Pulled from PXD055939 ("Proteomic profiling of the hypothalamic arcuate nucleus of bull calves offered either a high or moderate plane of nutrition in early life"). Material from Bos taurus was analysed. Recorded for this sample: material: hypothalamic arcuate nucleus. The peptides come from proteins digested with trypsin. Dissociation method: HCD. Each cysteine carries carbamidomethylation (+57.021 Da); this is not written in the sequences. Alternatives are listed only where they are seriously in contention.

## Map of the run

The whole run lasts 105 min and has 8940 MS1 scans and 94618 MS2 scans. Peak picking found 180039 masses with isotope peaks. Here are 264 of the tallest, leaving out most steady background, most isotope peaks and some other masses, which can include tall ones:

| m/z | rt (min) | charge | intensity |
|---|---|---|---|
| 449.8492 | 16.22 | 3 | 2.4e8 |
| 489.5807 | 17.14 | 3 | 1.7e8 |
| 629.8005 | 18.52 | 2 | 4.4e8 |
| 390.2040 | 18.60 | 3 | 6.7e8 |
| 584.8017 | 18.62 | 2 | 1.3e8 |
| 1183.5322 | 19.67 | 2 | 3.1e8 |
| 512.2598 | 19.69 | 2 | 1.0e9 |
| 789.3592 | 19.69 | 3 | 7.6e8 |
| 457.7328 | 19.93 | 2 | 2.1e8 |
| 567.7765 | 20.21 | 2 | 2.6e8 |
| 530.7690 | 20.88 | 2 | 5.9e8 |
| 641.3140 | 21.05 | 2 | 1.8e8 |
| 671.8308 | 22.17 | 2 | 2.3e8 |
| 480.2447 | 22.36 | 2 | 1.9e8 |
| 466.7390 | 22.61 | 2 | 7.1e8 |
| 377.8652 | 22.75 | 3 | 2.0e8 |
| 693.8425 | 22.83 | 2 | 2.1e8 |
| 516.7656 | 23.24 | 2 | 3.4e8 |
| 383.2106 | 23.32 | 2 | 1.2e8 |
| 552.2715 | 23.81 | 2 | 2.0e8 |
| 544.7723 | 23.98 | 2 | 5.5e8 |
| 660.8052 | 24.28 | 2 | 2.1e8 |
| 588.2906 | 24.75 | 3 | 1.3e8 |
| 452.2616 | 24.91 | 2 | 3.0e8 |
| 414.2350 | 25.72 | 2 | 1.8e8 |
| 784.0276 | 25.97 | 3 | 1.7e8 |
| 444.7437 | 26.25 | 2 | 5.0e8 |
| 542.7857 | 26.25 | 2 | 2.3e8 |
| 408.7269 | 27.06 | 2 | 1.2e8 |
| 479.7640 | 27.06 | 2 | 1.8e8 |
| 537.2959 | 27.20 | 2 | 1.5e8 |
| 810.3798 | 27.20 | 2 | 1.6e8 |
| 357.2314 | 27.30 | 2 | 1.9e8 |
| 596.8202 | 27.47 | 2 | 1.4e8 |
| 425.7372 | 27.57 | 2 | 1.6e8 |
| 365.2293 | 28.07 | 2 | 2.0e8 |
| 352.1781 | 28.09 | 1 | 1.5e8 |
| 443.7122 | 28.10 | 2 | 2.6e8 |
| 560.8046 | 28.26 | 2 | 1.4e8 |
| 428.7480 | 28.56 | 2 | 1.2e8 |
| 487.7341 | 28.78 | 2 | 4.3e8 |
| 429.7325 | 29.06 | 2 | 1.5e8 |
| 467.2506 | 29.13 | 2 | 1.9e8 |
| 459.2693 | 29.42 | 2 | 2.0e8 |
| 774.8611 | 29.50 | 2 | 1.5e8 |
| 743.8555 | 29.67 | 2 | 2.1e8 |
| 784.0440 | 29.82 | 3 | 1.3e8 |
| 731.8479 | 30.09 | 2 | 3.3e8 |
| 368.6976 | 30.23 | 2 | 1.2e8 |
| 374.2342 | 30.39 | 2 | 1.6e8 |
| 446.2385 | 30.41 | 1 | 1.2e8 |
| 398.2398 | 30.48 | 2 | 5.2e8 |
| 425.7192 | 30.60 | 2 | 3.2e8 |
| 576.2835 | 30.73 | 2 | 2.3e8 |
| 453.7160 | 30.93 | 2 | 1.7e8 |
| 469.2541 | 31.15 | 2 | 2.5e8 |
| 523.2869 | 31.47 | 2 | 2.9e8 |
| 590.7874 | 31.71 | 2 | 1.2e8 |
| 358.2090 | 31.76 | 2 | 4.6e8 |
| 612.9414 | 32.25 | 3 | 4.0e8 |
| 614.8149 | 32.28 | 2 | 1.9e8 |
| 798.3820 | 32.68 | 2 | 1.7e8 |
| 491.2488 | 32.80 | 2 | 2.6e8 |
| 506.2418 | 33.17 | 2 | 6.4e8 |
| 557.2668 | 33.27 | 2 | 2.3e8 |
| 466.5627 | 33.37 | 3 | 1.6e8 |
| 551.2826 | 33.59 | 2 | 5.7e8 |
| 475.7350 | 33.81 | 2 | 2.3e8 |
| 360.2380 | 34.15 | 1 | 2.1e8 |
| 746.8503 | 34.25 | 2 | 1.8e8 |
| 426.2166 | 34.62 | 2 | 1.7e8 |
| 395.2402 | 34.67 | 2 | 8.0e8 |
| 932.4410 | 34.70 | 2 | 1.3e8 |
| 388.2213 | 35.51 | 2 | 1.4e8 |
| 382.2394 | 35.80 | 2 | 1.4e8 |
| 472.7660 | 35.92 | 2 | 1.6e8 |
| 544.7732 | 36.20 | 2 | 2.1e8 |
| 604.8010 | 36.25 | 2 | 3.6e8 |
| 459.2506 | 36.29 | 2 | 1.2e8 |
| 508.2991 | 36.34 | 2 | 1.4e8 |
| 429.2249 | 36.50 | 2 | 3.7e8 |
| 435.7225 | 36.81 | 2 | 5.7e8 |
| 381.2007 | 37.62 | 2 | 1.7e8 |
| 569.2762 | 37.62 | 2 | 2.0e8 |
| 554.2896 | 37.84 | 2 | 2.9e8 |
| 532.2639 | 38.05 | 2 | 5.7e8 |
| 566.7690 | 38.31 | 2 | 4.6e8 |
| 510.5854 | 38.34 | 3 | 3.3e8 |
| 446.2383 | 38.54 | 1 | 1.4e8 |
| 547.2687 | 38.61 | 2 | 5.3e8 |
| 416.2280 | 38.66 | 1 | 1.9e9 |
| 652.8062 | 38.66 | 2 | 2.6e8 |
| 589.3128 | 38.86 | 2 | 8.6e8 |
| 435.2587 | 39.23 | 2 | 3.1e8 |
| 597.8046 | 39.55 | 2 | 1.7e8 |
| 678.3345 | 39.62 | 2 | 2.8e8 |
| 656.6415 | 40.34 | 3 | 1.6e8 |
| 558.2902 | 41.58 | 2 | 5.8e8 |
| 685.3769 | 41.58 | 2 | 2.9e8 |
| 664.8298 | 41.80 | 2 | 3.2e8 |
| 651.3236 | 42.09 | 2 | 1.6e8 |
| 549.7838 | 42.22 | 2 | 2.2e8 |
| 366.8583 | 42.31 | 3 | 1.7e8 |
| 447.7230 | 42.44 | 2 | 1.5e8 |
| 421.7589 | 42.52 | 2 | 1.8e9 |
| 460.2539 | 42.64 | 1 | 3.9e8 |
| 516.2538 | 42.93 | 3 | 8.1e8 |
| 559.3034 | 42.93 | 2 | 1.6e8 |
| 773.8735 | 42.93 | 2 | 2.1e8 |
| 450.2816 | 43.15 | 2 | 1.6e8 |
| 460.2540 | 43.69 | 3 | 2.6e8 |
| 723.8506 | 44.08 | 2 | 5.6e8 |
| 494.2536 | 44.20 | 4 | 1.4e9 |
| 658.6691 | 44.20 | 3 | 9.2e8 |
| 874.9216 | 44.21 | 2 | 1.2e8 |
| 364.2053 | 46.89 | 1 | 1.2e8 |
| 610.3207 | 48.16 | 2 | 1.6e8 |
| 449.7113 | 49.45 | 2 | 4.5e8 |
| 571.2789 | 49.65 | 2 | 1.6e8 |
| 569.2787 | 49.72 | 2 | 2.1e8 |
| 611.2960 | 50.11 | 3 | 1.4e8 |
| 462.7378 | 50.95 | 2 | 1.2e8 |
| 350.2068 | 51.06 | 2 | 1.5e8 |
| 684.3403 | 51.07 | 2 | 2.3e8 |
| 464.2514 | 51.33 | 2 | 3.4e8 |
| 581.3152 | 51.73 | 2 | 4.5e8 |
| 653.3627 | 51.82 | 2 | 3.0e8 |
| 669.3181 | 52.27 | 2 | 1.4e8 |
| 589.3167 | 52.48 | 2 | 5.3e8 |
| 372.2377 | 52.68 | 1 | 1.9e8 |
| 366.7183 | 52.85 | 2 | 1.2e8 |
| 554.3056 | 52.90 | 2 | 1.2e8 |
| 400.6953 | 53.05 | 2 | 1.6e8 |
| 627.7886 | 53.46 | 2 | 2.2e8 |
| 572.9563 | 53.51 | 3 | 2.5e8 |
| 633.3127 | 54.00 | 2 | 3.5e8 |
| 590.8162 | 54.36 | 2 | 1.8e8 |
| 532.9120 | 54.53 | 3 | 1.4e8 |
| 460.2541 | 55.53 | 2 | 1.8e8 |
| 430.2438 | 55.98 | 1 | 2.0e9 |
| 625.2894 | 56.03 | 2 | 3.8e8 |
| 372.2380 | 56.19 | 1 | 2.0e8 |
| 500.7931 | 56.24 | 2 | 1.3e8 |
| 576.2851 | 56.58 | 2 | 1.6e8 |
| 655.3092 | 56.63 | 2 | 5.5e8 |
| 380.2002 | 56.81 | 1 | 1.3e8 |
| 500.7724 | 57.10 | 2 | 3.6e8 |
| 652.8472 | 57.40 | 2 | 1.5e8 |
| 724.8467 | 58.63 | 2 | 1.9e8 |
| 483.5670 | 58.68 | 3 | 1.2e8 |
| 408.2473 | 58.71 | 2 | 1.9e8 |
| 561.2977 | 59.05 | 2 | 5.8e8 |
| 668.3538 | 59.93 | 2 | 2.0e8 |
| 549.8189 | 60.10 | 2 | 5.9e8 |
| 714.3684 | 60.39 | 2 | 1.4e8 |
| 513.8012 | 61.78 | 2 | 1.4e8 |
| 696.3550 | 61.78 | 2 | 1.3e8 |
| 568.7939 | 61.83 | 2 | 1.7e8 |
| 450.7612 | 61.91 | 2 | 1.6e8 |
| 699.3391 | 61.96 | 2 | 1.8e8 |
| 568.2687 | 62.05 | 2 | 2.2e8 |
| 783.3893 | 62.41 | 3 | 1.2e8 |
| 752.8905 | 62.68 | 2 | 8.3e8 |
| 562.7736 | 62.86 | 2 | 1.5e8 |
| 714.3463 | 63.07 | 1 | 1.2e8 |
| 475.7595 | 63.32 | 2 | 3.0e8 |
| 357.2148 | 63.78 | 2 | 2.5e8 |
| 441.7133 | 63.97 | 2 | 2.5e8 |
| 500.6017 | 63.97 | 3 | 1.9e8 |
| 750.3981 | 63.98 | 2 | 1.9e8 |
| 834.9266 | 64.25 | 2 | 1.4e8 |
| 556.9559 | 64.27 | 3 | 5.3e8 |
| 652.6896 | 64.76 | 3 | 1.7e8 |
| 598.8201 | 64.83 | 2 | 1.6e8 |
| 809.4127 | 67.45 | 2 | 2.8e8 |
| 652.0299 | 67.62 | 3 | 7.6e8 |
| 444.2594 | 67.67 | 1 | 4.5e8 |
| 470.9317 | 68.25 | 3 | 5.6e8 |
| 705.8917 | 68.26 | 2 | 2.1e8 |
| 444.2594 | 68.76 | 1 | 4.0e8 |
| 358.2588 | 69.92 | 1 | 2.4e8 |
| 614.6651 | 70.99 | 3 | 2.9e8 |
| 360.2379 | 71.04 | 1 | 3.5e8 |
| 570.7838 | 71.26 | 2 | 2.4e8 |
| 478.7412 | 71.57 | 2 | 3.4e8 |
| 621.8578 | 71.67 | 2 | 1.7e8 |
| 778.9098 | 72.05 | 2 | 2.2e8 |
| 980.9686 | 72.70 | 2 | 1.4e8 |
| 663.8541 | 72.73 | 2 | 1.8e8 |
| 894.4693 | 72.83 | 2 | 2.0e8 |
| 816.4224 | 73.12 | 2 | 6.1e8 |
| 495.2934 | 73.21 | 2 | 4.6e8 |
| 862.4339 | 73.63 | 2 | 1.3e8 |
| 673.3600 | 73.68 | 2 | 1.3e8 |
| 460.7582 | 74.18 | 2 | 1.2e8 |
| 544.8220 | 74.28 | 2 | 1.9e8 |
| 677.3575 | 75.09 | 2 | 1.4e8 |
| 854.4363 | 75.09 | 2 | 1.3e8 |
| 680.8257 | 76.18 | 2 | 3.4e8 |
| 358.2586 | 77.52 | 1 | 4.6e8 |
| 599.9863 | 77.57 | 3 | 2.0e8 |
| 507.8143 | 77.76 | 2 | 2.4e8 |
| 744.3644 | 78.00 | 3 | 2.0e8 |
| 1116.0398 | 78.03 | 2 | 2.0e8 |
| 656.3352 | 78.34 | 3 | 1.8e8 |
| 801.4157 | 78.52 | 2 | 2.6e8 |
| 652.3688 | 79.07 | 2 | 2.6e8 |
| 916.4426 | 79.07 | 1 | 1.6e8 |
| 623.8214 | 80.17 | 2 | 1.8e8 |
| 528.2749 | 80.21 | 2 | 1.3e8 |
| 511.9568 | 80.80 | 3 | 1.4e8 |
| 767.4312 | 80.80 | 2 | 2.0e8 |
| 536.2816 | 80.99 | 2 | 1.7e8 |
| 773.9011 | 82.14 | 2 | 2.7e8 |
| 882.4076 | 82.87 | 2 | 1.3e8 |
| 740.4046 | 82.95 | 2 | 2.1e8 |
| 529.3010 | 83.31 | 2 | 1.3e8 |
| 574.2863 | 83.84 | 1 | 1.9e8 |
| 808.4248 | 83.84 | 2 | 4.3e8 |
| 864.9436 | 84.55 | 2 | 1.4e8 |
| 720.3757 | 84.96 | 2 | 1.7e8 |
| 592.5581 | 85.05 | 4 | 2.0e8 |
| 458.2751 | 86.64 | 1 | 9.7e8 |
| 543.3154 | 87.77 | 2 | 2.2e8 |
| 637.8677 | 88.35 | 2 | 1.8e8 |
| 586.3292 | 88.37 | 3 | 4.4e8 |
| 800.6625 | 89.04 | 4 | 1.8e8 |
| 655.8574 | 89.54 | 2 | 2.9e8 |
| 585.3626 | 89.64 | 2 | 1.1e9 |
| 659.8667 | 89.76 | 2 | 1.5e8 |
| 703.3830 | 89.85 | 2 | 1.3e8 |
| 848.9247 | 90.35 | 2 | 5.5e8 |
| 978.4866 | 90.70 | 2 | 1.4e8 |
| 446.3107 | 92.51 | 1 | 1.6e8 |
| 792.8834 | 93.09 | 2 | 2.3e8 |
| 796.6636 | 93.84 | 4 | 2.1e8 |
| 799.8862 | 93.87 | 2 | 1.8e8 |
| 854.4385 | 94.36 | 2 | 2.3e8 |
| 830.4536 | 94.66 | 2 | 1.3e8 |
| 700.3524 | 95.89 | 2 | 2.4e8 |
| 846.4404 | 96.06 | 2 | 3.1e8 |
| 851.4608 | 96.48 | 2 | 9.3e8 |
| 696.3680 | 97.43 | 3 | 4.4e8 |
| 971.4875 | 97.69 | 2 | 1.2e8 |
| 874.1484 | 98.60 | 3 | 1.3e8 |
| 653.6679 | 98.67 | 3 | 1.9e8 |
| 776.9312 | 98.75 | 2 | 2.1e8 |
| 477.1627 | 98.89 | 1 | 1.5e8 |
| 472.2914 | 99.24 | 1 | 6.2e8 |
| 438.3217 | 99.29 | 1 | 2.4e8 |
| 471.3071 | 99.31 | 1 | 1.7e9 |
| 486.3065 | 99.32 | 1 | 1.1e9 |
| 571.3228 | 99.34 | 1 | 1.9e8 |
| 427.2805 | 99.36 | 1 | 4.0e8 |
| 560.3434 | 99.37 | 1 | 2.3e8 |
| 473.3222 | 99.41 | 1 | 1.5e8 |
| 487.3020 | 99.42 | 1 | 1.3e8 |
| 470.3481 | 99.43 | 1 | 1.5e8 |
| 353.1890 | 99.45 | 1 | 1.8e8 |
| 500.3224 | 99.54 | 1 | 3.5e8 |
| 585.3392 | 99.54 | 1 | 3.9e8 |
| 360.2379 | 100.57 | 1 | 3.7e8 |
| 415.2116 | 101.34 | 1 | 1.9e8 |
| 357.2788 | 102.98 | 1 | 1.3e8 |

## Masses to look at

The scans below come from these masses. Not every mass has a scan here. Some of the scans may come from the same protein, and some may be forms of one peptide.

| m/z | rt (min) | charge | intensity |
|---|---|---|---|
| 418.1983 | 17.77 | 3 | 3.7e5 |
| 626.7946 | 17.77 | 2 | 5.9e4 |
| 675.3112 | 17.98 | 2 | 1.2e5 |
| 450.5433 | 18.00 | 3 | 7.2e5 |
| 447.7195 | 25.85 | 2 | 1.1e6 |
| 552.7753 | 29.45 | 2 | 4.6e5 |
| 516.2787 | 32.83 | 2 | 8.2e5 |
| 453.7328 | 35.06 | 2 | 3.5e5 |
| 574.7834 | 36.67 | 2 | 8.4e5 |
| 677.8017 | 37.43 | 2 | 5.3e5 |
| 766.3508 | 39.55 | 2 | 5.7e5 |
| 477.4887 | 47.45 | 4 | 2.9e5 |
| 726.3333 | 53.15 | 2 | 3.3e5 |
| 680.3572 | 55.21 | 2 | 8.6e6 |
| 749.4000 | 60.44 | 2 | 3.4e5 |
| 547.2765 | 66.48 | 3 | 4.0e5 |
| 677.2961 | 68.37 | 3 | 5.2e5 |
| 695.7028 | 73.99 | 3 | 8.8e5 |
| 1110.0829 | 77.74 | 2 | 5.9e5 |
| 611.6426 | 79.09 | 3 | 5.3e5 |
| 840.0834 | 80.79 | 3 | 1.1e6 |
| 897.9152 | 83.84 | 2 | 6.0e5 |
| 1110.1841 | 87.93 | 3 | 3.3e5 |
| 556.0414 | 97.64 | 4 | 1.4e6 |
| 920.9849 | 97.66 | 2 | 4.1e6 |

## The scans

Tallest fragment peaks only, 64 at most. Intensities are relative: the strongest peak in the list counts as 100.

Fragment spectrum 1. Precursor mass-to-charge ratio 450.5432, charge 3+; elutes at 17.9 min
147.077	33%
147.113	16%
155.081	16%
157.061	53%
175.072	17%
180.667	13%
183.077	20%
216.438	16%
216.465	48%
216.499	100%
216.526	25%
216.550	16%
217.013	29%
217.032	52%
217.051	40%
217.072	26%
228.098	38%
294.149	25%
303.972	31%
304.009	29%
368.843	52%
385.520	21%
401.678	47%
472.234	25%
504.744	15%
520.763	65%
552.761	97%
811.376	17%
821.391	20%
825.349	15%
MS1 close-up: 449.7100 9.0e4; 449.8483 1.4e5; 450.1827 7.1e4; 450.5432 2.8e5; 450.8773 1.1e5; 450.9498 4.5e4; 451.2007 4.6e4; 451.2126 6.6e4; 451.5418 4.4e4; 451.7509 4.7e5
Peak assignments: 147.077 a2+ | 147.113 y1+ | 157.061 b2-H2O+ | 175.072 b2+ | 228.098 b3-H2O+ | 294.149 y2+ | 368.843 y9+++ | 520.763 y9-CH4SO++ | 552.761 y9++ | 821.391 y6+
Sequences that fit: {"SSAPGEYHQVM(ox)K": "90%"}
Source protein: Microtubule actin crosslinking factor 1 (MACF1, A0AAA9T0L5)

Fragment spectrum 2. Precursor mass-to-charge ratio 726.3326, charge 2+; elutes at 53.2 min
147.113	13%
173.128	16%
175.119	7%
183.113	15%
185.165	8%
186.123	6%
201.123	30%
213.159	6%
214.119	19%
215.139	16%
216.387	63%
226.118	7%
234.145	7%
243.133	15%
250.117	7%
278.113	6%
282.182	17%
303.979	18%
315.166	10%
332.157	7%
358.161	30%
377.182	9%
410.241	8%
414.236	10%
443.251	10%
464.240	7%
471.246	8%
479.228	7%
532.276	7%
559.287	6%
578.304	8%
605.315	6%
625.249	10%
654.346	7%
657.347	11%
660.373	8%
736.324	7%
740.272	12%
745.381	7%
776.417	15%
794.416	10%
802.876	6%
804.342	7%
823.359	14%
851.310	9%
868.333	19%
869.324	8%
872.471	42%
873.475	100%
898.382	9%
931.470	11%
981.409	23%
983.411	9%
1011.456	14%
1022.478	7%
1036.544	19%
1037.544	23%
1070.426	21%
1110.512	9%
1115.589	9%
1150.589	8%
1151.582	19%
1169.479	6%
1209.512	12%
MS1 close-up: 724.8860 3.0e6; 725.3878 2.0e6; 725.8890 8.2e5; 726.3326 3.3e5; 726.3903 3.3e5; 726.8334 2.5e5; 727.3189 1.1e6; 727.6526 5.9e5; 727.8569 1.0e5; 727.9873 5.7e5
Peak assignments: 147.113 y1+ | 215.139 a2+ | 243.133 b2+ | 358.161 b3+ | 443.251 a4+ | 471.246 b4+ | 625.249 y5+ | 740.272 y6+ | 851.310 y7-NH3+ | 868.333 y7+ | 981.409 y8+ | 1209.512 y10+
Sequences that fit: {"LEDLLQDSM(ox)DEK": "99%"}
Source protein: Microtubule actin crosslinking factor 1 (MACF1, A0AAA9T0L5)
Apparently also in the isolation window: MTVDEHGQLVSCSMDDTVR (3+), giving 175.119 y1+ | 736.324 y6+ | 823.359 y7+ | 1011.456 b9+ | 1070.426 y9+

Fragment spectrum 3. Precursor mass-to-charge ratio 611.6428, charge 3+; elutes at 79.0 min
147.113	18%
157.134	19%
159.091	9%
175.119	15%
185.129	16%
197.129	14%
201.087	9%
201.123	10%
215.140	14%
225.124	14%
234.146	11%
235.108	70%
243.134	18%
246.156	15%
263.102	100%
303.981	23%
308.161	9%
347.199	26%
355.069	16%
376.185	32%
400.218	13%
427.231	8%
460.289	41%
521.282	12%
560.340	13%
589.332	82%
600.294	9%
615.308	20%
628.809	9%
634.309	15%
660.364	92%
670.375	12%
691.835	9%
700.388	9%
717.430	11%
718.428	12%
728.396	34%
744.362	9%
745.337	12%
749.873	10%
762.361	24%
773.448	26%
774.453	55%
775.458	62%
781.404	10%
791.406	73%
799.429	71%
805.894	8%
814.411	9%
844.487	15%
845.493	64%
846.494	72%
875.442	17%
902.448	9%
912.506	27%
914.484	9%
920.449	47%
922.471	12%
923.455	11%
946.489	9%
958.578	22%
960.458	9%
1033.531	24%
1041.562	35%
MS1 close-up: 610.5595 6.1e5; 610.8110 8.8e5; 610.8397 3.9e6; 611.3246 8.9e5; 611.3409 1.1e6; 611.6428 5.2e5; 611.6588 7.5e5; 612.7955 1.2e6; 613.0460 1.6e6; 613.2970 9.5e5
Peak assignments: 147.113 y1+ | 215.140 a2+ | 225.124 b2-H2O+ | 243.134 b2+ | 600.294 b5+ | 634.309 y5+ | 744.362 y6-H2O+ | 745.337 y6-NH3+ | 762.361 y6+ | 875.442 y7+ | 946.489 y8+ | 1033.531 y9+
Sequences that fit: {"ELEEVVTSALQQETEK": "90%"}
Source protein: Microtubule actin crosslinking factor 1 (MACF1, A0AAA9T0L5)

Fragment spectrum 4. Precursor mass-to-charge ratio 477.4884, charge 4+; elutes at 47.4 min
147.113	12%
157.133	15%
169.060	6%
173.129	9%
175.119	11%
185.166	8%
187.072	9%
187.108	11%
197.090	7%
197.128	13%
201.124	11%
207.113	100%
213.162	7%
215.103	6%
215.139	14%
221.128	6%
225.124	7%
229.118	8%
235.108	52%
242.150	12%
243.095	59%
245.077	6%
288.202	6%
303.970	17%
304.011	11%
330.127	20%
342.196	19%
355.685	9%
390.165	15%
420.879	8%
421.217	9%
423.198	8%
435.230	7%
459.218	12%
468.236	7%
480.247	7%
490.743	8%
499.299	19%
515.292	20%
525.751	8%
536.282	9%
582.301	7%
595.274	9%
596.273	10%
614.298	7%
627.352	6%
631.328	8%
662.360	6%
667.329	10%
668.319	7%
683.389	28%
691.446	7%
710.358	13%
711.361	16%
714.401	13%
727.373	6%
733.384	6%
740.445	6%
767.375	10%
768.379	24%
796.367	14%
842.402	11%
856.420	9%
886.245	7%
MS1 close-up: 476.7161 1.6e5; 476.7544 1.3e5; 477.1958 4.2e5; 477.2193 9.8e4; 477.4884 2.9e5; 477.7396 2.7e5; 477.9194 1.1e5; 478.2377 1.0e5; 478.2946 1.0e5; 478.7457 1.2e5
Peak assignments: 147.113 y1+ | 342.196 y6++ | 423.198 b4+ | 435.230 y8++ | 490.743 y9-H2O++ | 515.292 y4+ | 536.282 b5+ | 667.329 b6+ | 683.389 y6+ | 796.367 b7+
Sequences that fit: {"VAHDLMEIEGEPAPDRK": "99%"}
Source protein: Microtubule actin crosslinking factor 1 (MACF1, A0AAA9T0L5)

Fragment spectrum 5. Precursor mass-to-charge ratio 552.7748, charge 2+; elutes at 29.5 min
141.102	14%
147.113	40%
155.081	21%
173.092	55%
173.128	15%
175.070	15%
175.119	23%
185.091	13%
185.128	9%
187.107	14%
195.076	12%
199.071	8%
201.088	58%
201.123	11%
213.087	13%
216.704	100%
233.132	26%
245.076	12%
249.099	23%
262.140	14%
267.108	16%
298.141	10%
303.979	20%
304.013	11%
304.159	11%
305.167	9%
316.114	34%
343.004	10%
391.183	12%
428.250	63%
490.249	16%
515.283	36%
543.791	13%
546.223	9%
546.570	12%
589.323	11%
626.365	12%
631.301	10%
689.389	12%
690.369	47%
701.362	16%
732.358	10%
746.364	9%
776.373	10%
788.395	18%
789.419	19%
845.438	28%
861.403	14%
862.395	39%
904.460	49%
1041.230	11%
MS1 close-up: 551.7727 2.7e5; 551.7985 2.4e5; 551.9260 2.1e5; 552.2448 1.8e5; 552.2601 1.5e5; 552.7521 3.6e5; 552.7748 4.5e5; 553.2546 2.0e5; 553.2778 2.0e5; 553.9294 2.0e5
Peak assignments: 147.113 y1+ | 173.092 a2+ | 201.088 b2+ | 262.140 y2+ | 316.114 b3+ | 391.183 y3+ | 490.249 y4+ | 589.323 y5+ | 690.369 y6+ | 904.460 y8+
Sequences that fit: {"AEDVTVVEDK": "99%"}
Source protein: Microtubule actin crosslinking factor 1 (MACF1, A0AAA9T0L5)
Apparently also in the isolation window: DSNSWSPPSK (2+), giving 428.250 y4+ | 515.283 y5+ | 701.362 y6+ | 788.395 y7+

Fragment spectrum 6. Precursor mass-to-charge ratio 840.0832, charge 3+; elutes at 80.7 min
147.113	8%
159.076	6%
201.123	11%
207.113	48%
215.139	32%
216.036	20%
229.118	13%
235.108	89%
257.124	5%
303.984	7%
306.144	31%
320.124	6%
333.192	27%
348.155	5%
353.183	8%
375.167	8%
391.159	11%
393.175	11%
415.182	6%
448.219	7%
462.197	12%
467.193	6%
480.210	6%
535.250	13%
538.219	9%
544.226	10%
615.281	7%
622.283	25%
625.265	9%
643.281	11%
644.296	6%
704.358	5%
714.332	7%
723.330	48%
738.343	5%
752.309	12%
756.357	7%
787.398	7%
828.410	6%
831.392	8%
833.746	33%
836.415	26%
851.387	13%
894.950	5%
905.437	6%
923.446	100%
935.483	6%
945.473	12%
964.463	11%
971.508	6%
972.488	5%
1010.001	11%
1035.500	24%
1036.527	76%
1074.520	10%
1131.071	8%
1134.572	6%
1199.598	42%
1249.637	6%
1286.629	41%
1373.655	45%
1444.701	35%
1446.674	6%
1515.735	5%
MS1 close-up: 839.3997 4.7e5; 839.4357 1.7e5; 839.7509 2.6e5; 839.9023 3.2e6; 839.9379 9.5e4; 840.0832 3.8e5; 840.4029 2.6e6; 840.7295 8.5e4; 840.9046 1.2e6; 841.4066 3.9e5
Peak assignments: 147.113 y1+ | 257.124 b2+ | 353.183 b3-NH3+ | 833.746 precursor-H2O+++ | 894.950 y15++ | 945.473 y16++ | 1010.001 y17++ | 1074.520 y18++ | 1131.071 y19++ | 1199.598 y10-NH3+ | 1286.629 y11-NH3+ | 1515.735 b13+
Sequences that fit: {"QQLEETSEIRSDVEQLDQEIK via the M+1 peak": "70%", "other": "30%"}
Source protein: Microtubule actin crosslinking factor 1 (MACF1, A0AAA9T0L5), if the peptide is right

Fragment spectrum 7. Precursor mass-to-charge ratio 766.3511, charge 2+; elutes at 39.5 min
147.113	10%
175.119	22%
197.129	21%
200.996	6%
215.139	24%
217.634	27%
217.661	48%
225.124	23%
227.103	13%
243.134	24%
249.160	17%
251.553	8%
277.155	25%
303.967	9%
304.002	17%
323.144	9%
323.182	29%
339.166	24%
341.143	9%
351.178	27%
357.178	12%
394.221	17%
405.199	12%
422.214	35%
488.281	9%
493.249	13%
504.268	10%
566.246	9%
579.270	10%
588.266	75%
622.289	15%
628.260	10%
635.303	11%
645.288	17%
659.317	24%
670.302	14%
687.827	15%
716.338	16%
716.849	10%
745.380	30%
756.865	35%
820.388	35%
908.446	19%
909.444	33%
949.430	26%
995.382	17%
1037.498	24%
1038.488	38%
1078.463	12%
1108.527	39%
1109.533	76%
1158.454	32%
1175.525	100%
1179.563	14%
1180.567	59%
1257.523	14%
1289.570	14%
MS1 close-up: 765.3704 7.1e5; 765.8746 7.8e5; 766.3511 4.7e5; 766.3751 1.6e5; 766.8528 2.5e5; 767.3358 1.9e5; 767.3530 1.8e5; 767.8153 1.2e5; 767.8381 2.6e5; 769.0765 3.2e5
Peak assignments: 147.113 y1+ | 215.139 a2+ | 225.124 b2-H2O+ | 243.134 b2+ | 339.166 b3-H2O+ | 341.143 NPE internal | 357.178 b3+ | 405.199 y3+ | 504.268 y4+ | 566.246 b5-NH3+ | 588.266 y10++ | 635.303 y5+ | 645.288 y11++ | 820.388 y7+ | 949.430 y8+ | 1078.463 y9+ | 1175.525 y10+ | 1289.570 y11+
Sequences that fit: {"ELNPEEGQMVEEK": "99%"}
Source protein: Microtubule actin crosslinking factor 1 (MACF1, A0AAA9T0L5)

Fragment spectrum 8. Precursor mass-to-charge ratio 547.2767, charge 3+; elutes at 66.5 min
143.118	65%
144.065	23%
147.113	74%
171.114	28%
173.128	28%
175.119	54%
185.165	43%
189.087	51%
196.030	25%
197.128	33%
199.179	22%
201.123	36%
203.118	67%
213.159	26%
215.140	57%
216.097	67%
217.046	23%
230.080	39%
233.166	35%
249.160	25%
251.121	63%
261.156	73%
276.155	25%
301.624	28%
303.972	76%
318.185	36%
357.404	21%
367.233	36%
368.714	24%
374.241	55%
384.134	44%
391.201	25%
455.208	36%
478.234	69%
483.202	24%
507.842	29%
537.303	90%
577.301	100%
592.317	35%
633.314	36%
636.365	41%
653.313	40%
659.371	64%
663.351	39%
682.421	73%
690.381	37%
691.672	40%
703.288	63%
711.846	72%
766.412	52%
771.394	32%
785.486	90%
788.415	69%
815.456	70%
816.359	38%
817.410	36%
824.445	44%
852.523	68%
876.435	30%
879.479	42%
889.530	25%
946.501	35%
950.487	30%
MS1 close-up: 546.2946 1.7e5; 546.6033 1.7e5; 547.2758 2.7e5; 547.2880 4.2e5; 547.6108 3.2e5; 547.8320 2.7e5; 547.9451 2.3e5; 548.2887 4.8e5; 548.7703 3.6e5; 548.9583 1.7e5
Peak assignments: 147.113 y1+ | 261.156 y2+ | 374.241 y3+ | 384.134 b3+ | 455.208 a4+ | 483.202 b4+ | 537.303 y4+ | 636.365 y5+ | 703.288 b6+ | 824.445 y7+
Sequences that fit: {"MDHVYGLSTVYLNK": "99%"}
Source protein: Microtubule actin crosslinking factor 1 (MACF1, A0AAA9T0L5)

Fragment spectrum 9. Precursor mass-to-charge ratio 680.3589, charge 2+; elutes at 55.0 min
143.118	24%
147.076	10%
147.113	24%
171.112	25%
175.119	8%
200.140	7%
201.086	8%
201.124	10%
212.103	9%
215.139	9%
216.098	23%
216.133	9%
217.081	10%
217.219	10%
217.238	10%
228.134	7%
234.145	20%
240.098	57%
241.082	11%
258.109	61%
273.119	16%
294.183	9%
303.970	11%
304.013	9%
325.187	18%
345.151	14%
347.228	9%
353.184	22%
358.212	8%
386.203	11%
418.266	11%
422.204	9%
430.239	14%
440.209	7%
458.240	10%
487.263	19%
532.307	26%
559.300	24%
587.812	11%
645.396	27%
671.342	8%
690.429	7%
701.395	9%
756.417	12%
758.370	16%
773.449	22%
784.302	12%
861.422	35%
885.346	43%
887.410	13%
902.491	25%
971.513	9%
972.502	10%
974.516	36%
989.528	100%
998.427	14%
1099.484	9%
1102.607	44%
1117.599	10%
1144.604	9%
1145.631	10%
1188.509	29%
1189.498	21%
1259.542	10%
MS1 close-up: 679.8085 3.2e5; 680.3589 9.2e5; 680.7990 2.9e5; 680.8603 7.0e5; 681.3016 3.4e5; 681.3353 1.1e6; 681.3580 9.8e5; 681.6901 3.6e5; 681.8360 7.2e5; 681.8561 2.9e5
Peak assignments: 147.113 y1+ | 200.140 LN-CO internal | 201.124 IS internal | 216.133 y2-H2O+ | 217.081 SE internal | 228.134 LN internal | 234.145 y2+ | 240.098 b2-H2O+ | 241.082 b2-NH3+ | 258.109 b2+ | 347.228 y3+ | 353.184 b3-H2O+ | 418.266 y4+ | 440.209 b4-H2O+ | 532.307 y5+ | 645.396 y6+ | 756.417 y7-NH3+ | 773.449 y7+ | 902.491 y8+ | 971.513 y9-H2O+ | 972.502 y9-NH3+ | 989.528 y9+ | 1102.607 y10+
Sequences that fit: {"EQISEQLNALSK": "99%"}
Source protein: Microtubule actin crosslinking factor 1 (MACF1, A0AAA9T0L5)
Apparently also in the isolation window: NTGIICTIGPASR (2+), giving 175.119 y1+ | 216.098 b2+ | 273.119 b3+ | 386.203 b4+ | 430.239 y4+ | 487.263 y5+ | 701.395 y7+ | 861.422 y8+

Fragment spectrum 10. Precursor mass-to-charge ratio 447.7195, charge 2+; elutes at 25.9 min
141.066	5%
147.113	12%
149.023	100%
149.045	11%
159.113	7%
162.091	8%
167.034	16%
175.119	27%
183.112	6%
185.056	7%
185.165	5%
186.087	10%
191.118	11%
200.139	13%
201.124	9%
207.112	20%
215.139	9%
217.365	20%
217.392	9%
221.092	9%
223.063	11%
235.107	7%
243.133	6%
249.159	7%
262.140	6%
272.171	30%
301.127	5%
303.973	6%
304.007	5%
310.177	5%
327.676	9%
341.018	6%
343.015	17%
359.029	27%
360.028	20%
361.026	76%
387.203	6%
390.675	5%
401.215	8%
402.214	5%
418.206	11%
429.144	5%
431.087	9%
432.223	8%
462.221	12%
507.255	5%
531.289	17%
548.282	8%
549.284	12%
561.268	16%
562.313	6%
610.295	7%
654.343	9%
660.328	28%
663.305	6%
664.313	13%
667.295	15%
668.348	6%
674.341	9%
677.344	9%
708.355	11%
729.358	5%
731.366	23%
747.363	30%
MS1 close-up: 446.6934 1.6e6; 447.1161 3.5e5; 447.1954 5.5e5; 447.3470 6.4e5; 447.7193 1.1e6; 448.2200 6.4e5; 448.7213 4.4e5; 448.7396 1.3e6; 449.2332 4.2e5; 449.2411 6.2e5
Peak assignments: 175.119 y1+ | 207.112 a2+ | 235.107 b2+ | 418.206 y3+ | 531.289 y4+ | 660.328 y5+ | 729.358 y6-H2O+ | 747.363 y6+
Sequences that fit: {"FSEIQDR": "98%"}
Source protein: Microtubule actin crosslinking factor 1 (MACF1, A0AAA9T0L5)

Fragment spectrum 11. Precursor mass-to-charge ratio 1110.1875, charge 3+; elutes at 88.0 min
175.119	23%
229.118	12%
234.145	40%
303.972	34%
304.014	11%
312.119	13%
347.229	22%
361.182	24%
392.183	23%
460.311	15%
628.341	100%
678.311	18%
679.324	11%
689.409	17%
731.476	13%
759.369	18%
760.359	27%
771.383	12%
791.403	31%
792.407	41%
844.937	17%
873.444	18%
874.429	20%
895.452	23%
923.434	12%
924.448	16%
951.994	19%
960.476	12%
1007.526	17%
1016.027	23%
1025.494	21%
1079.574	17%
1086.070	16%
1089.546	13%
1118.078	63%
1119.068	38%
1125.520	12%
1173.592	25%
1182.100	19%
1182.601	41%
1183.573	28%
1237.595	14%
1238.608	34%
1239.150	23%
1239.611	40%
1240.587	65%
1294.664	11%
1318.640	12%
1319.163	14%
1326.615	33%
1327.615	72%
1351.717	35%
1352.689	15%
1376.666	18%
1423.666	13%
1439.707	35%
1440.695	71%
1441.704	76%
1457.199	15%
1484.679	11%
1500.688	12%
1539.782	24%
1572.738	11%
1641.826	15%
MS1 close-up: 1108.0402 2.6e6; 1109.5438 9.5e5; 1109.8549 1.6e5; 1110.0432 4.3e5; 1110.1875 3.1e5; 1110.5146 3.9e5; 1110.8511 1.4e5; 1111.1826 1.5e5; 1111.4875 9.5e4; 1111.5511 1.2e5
Peak assignments: no assignments
Sequences that fit: not identified

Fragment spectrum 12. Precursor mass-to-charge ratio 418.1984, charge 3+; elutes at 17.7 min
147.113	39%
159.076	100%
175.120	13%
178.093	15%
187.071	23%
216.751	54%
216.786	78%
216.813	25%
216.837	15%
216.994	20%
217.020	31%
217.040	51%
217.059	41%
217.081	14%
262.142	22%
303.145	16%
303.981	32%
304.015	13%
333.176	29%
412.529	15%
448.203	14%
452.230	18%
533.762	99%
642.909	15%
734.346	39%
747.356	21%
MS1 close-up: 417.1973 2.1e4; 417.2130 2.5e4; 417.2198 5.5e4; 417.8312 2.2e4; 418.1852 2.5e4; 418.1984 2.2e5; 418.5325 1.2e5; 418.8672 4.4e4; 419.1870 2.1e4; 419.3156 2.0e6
Peak assignments: 147.113 y1+ | 159.076 a2+ | 187.071 b2+ | 217.081 TD internal | 262.142 y2+ | 333.176 y3+ | 448.203 y4+ | 452.230 y8++ | 533.762 y9++ | 747.356 y7+
Sequences that fit: {"DAYRPTTDADK": "99%"}
Source protein: Microtubule actin crosslinking factor 1 (MACF1, A0AAA9T0L5)

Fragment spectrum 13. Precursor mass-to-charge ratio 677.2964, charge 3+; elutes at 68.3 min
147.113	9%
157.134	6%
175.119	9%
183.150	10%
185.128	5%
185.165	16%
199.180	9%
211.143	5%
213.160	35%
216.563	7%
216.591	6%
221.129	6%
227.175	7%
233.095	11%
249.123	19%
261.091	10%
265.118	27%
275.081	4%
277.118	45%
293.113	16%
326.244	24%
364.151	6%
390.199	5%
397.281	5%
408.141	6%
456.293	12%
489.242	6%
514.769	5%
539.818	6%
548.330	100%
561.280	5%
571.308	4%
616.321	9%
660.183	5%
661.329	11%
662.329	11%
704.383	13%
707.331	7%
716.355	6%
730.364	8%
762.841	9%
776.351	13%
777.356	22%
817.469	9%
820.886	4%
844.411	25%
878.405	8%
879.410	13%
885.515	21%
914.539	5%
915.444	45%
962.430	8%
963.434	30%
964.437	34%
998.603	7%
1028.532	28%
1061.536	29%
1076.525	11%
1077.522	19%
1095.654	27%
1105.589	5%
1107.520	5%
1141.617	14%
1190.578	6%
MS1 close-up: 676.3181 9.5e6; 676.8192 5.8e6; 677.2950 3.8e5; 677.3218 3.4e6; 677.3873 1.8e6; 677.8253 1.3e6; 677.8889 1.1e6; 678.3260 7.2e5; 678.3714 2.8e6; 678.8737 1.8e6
Peak assignments: 175.119 y1+ | 275.081 b2+ | 707.331 y12++ | 762.841 y13-NH3++ | 820.886 y14++ | 844.411 y7-H2O+ | 878.405 y15++
Sequences that fit: {"NCDVQGLEHDMEEINAR": "90%"}
Source protein: Microtubule actin crosslinking factor 1 (MACF1, A0AAA9T0L5)
Apparently also in the isolation window: LVILANNCPALR (2+), giving 213.160 b2+ | 326.244 b3+ | 456.293 y4+ | 616.321 y5+ | 730.364 y6+ | 915.444 y8+ | 1028.532 y9+ | 1141.617 y10+

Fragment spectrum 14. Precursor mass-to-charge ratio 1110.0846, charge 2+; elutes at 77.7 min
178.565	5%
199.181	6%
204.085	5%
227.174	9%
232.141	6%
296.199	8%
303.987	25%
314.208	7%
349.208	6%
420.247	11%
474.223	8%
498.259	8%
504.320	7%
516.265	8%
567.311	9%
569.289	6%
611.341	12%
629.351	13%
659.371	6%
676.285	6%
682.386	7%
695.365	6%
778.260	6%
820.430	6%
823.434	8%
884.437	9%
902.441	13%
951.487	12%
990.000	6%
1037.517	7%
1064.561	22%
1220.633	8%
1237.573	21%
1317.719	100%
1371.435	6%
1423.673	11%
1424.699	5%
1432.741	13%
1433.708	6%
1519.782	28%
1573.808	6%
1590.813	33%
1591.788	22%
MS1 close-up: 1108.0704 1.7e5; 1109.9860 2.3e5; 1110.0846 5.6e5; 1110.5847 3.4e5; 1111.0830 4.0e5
Peak assignments: 199.181 a2+ | 227.174 b2+ | 296.199 b3-H2O+ | 314.208 b3+ | 349.208 y3+ | 420.247 y4+ | 567.311 y5+ | 611.341 b6-H2O+ | 629.351 b6+ | 659.371 y12++ | 682.386 b7-H2O+ | 695.365 y6+ | 823.434 y7+ | 884.437 b9-H2O+ | 902.441 b9+ | 951.487 y8+ | 1064.561 y9+ | 1317.719 y12+ | 1432.741 y13+ | 1519.782 y14+ | 1573.808 y15-NH3+ | 1590.813 y15+
Sequences that fit: {"LLSDTVASDPGVLQQQFATTK": "99%"}
Source protein: Microtubule actin crosslinking factor 1 (MACF1, A0AAA9T0L5)

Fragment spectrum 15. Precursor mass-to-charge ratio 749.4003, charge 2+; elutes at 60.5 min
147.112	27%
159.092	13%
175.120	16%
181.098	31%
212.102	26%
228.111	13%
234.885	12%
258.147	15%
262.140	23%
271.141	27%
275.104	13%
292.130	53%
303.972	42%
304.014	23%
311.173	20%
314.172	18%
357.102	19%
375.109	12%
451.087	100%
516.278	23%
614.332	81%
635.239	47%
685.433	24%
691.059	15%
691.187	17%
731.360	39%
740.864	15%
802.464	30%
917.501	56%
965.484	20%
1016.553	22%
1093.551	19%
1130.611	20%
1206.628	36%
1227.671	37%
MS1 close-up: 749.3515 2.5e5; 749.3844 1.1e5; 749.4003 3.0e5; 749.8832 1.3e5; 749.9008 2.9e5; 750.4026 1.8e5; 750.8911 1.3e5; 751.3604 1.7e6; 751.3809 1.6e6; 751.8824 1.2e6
Peak assignments: 147.112 y1+ | 262.140 y2+ | 271.141 b3+ | 311.173 PNV internal | 614.332 y11++ | 802.464 y7+ | 917.501 y8+ | 1016.553 y9+ | 1130.611 y10+ | 1227.671 y11+
Sequences that fit: {"VGNPNVDTLNVIDK": "99%"}
Source protein: Microtubule actin crosslinking factor 1 (MACF1, A0AAA9T0L5)

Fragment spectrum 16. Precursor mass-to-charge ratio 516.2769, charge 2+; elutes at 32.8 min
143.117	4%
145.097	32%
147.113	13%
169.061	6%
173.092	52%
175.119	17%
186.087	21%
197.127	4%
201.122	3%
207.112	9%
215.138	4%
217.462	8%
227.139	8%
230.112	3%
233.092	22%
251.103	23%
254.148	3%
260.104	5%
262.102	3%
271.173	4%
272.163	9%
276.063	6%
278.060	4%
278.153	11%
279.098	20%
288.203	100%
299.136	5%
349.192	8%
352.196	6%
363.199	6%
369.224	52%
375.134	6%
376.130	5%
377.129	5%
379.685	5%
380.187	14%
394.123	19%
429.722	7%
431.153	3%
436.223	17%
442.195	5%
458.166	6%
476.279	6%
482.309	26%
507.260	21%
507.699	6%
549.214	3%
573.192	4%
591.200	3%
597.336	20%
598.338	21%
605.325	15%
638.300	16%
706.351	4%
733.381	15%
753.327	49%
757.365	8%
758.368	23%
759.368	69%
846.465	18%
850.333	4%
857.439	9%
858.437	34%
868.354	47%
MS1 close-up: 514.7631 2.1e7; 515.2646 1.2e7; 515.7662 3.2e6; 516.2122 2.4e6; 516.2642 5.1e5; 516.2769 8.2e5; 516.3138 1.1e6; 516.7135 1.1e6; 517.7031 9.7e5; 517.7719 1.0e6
Peak assignments: 169.061 b2-NH3+ | 175.119 y1+ | 186.087 b2+ | 271.173 a3+ | 363.199 y3+ | 476.279 y4+ | 605.325 y5+ | 733.381 y6+ | 846.465 y7+ | 857.439 b8+
Sequences that fit: {"GQLQELSTR": "90%"}
Source protein: Microtubule actin crosslinking factor 1 (MACF1, A0AAA9T0L5)
Apparently also in the isolation window: TAVCDIPPR (2+), giving 173.092 b2+ | 272.163 b3+ | 369.224 y3+ | 482.309 y4+ | 597.336 y5+ | 757.365 y6+

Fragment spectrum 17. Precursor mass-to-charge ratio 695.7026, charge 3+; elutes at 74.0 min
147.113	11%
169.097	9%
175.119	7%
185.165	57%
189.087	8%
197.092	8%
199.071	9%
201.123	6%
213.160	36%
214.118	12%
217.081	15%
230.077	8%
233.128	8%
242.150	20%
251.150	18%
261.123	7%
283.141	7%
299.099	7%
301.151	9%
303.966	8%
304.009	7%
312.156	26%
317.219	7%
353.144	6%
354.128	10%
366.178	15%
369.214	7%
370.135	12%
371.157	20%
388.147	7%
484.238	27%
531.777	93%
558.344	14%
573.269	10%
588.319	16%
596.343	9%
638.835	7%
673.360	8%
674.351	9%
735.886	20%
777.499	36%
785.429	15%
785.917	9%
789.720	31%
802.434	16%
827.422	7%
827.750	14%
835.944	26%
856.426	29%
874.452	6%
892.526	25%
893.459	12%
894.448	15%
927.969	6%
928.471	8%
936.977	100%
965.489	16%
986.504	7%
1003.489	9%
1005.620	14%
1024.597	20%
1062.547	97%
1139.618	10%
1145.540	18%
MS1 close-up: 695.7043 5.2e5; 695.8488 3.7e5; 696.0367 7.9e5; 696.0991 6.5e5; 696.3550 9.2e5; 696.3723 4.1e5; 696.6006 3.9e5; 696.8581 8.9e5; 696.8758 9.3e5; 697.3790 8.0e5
Peak assignments: 175.119 y1+ | 185.165 a2+ | 213.160 b2+ | 558.344 y5+ | 673.360 y6+ | 735.886 y13++ | 785.429 y14++ | 827.422 y15-NH3++ | 835.944 y15++ | 893.459 y16++ | 927.969 y17-H2O++ | 928.471 y17-NH3++ | 936.977 y17++ | 986.504 y18++
Sequences that fit: {"LVSDTVGQRVDEIDAAIQR": "99%"}
Source protein: Microtubule actin crosslinking factor 1 (MACF1, A0AAA9T0L5)

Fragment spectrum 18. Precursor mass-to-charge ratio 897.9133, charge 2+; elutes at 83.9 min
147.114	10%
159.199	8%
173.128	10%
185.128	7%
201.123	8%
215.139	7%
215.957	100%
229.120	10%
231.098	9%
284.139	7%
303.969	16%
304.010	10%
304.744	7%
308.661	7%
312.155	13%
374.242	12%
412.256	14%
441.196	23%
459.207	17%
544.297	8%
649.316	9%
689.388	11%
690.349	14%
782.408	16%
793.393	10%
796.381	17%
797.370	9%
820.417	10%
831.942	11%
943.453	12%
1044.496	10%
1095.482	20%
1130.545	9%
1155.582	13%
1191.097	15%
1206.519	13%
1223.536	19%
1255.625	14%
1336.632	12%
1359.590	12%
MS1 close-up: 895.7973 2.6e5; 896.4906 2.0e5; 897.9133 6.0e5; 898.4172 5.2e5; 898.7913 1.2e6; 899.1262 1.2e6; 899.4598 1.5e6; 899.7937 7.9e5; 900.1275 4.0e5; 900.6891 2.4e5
Peak assignments: 147.114 y1+ | 201.123 a2+ | 229.120 b2+ | 312.155 b3-H2O+ | 374.242 y3+ | 441.196 b4-H2O+ | 459.207 b4+ | 689.388 y6+ | 820.417 y7+ | 1095.482 y9+ | 1206.519 y10-NH3+ | 1223.536 y10+ | 1336.632 y11+
Sequences that fit: {"DLTEIQCDMSDINLK": "99%"}
Source protein: Microtubule actin crosslinking factor 1 (MACF1, A0AAA9T0L5)

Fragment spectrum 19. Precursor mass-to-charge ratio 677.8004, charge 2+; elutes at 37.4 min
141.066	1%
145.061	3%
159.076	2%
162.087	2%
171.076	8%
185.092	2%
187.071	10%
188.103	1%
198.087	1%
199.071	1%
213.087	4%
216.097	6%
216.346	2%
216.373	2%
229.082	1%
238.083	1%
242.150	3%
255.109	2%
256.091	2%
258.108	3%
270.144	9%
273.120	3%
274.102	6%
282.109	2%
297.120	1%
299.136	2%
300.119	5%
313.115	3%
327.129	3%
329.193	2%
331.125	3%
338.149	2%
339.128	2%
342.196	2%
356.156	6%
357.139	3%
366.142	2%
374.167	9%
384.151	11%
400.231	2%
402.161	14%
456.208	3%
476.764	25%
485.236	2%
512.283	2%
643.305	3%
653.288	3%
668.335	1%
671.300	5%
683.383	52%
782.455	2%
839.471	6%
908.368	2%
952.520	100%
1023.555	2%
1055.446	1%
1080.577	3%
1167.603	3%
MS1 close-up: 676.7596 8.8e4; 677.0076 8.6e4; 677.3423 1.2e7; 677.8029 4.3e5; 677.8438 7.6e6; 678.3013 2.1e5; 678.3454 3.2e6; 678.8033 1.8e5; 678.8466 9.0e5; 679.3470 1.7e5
Peak assignments: 159.076 a2+ | 187.071 b2+ | 908.368 y8+ | 1055.446 y9+
Sequences that fit: {"GEIFGTCGEEQK": "90%"}
Source protein: Microtubule actin crosslinking factor 1 (MACF1, A0AAA9T0L5)

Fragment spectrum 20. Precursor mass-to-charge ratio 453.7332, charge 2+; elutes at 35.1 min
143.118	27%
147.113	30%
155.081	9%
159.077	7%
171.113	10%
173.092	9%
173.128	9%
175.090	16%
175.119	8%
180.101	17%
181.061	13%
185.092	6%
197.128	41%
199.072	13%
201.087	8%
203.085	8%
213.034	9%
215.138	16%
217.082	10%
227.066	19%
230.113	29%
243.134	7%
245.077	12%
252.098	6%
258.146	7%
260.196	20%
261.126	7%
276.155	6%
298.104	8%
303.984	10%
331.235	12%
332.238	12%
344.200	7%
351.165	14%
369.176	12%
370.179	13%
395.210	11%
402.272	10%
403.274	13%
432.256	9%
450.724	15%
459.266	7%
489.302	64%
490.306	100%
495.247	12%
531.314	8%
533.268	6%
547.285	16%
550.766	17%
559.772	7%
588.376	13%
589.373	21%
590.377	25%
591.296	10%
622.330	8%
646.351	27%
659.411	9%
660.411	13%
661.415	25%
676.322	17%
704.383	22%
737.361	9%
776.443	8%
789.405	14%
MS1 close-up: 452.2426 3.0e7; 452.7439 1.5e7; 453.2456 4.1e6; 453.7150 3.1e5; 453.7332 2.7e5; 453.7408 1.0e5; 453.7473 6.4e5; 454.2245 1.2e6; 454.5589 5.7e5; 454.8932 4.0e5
Peak assignments: 147.113 y1+ | 175.090 a2+ | 203.085 b2+ | 258.146 y2-H2O+ | 276.155 y2+ | 591.296 y5+ | 704.383 y6+
Sequences that fit: {"AMLSEVEK": "65%", "other": "35%"}
Source protein: Microtubule actin crosslinking factor 1 (MACF1, A0AAA9T0L5), if the peptide is right
Apparently also in the isolation window: EDAVSAALK (2+), giving 245.077 b2+ | 260.196 y2+ | 331.235 y3+ | 402.272 y4+ | 489.302 y5+ | 659.411 y7+

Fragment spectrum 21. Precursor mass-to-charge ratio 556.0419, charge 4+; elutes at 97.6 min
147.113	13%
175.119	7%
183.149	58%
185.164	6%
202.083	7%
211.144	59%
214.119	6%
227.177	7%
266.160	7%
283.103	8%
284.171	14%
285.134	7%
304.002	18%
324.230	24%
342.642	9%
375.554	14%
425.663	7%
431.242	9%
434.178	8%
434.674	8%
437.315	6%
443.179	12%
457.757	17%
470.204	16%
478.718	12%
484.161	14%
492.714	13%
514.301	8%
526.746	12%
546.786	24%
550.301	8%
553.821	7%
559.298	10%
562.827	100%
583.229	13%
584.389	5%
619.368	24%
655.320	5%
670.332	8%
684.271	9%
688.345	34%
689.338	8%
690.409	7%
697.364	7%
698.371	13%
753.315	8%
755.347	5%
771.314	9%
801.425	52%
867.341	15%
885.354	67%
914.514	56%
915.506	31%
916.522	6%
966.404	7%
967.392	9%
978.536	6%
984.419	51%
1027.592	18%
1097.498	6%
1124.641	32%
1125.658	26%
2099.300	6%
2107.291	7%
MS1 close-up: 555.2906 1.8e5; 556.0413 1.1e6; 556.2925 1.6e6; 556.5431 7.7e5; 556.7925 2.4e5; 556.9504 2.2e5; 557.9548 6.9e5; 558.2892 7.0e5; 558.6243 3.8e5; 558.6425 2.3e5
Peak assignments: 147.113 y1+ | 183.149 LP-CO internal | 202.083 SN internal | 211.144 LP internal | 214.119 NV internal | 227.177 LL internal | 266.160 y2-H2O+ | 284.171 y2+ | 285.134 FH internal | 324.230 LPL internal | 342.642 b6++ | 375.554 y9+++ | 431.242 y3+ | 434.178 b8-H2O++ | 437.315 LPLL internal | 443.179 b8++ | 457.757 y7++ | 484.161 b4+ | 492.714 b9++ | 514.301 y8++ | 553.821 y9-H2O++ | 559.298 y4+ | 562.827 y9++ | 583.229 b5+ | 619.368 y10++ | 670.332 y5-H2O+ | 684.271 b6+ | 688.345 y5+ | 771.314 b7+ | 801.425 y6+ | 867.341 b8-H2O+ | 885.354 b8+ | 914.514 y7+ | 966.404 b9-H2O+ | 967.392 b9-NH3+ | 984.419 b9+ | 1027.592 y8+ | 1097.498 b10+ | 1124.641 y9+
Sequences that fit: {"ACDHVTSNVLPLLLEQFHK": "99%"}
Source protein: MMS19 nucleotide excision repair protein homolog (MMS19, E1BP36)

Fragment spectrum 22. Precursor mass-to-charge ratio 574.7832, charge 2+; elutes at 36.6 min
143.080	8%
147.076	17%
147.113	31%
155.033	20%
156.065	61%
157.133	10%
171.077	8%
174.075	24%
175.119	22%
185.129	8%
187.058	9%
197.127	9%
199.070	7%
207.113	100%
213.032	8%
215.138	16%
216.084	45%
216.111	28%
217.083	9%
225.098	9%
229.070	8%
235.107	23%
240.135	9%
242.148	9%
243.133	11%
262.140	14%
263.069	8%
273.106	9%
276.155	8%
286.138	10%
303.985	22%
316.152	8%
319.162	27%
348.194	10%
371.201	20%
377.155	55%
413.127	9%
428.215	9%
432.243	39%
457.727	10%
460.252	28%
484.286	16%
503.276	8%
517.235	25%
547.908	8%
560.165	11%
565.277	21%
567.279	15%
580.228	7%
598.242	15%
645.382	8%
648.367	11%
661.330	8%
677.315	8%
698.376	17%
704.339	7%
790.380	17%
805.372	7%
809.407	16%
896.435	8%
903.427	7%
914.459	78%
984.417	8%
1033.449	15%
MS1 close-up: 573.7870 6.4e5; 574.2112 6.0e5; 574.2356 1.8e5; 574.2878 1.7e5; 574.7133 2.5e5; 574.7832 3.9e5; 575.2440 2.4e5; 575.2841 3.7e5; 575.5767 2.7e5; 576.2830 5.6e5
Peak assignments: 147.113 y1+ | 207.113 a2+ | 235.107 b2+ | 371.201 y3+ | 457.727 y8++ | 484.286 y4+ | 698.376 y6+ | 809.407 y7-H2O+ | 896.435 y8-H2O+ | 914.459 y8+
Sequences that fit: {"SFSEDVISHK": "98%"}
Source protein: Microtubule actin crosslinking factor 1 (MACF1, A0AAA9T0L5)

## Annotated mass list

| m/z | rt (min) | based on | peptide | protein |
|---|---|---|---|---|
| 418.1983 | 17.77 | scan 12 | DAYRPTTDADK | MACF1 |
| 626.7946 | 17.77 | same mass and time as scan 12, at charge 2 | DAYRPTTDADK | MACF1 |
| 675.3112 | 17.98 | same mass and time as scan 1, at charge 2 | SSAPGEYHQVM(ox)K | MACF1 |
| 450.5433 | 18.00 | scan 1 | SSAPGEYHQVM(ox)K | MACF1 |
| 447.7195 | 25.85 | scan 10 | FSEIQDR | MACF1 |
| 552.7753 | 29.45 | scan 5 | AEDVTVVEDK | MACF1 |
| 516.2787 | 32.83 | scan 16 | GQLQELSTR | MACF1 |
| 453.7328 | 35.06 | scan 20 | AMLSEVEK (uncertain) | MACF1, if the peptide is right |
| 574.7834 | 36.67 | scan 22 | SFSEDVISHK | MACF1 |
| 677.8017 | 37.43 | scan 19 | GEIFGTCGEEQK | MACF1 |
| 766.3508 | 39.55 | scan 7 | ELNPEEGQMVEEK | MACF1 |
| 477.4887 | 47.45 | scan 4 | VAHDLMEIEGEPAPDRK | MACF1 |
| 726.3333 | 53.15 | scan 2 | LEDLLQDSM(ox)DEK | MACF1 |
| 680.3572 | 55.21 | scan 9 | EQISEQLNALSK | MACF1 |
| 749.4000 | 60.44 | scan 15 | VGNPNVDTLNVIDK | MACF1 |
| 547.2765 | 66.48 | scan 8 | MDHVYGLSTVYLNK | MACF1 |
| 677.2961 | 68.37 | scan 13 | NCDVQGLEHDMEEINAR | MACF1 |
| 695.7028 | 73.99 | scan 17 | LVSDTVGQRVDEIDAAIQR | MACF1 |
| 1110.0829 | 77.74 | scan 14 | LLSDTVASDPGVLQQQFATTK | MACF1 |
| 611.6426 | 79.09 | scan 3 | ELEEVVTSALQQETEK | MACF1 |
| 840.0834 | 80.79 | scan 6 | QQLEETSEIRSDVEQLDQEIK via the M+1 peak (uncertain) | MACF1, if the peptide is right |
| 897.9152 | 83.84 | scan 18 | DLTEIQCDMSDINLK | MACF1 |
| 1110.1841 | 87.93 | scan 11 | not assigned | - |
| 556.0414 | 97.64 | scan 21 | ACDHVTSNVLPLLLEQFHK | MMS19 |
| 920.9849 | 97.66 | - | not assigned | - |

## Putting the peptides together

- Scans 1, 2, 3, 4, 5, 7, 8, 9, 10, 12, 13, 14, 15, 16, 17, 18, 19 and 22: 18 peptides of Microtubule actin crosslinking factor 1 (MACF1, A0AAA9T0L5). These scans cover residues 856-867, 1012-1023, 1174-1187, 1537-1548, 2127-2140, 2179-2188, 3728-3743, 3924-3933, 4022-4042, 4061-4077, 4428-4442, 5305-5321, 5540-5546, 5760-5778, 5842-5853, 5955-5967, 6844-6852 and 7214-7224 of its 7557 residues. Scans 6 and 20 may belong here too.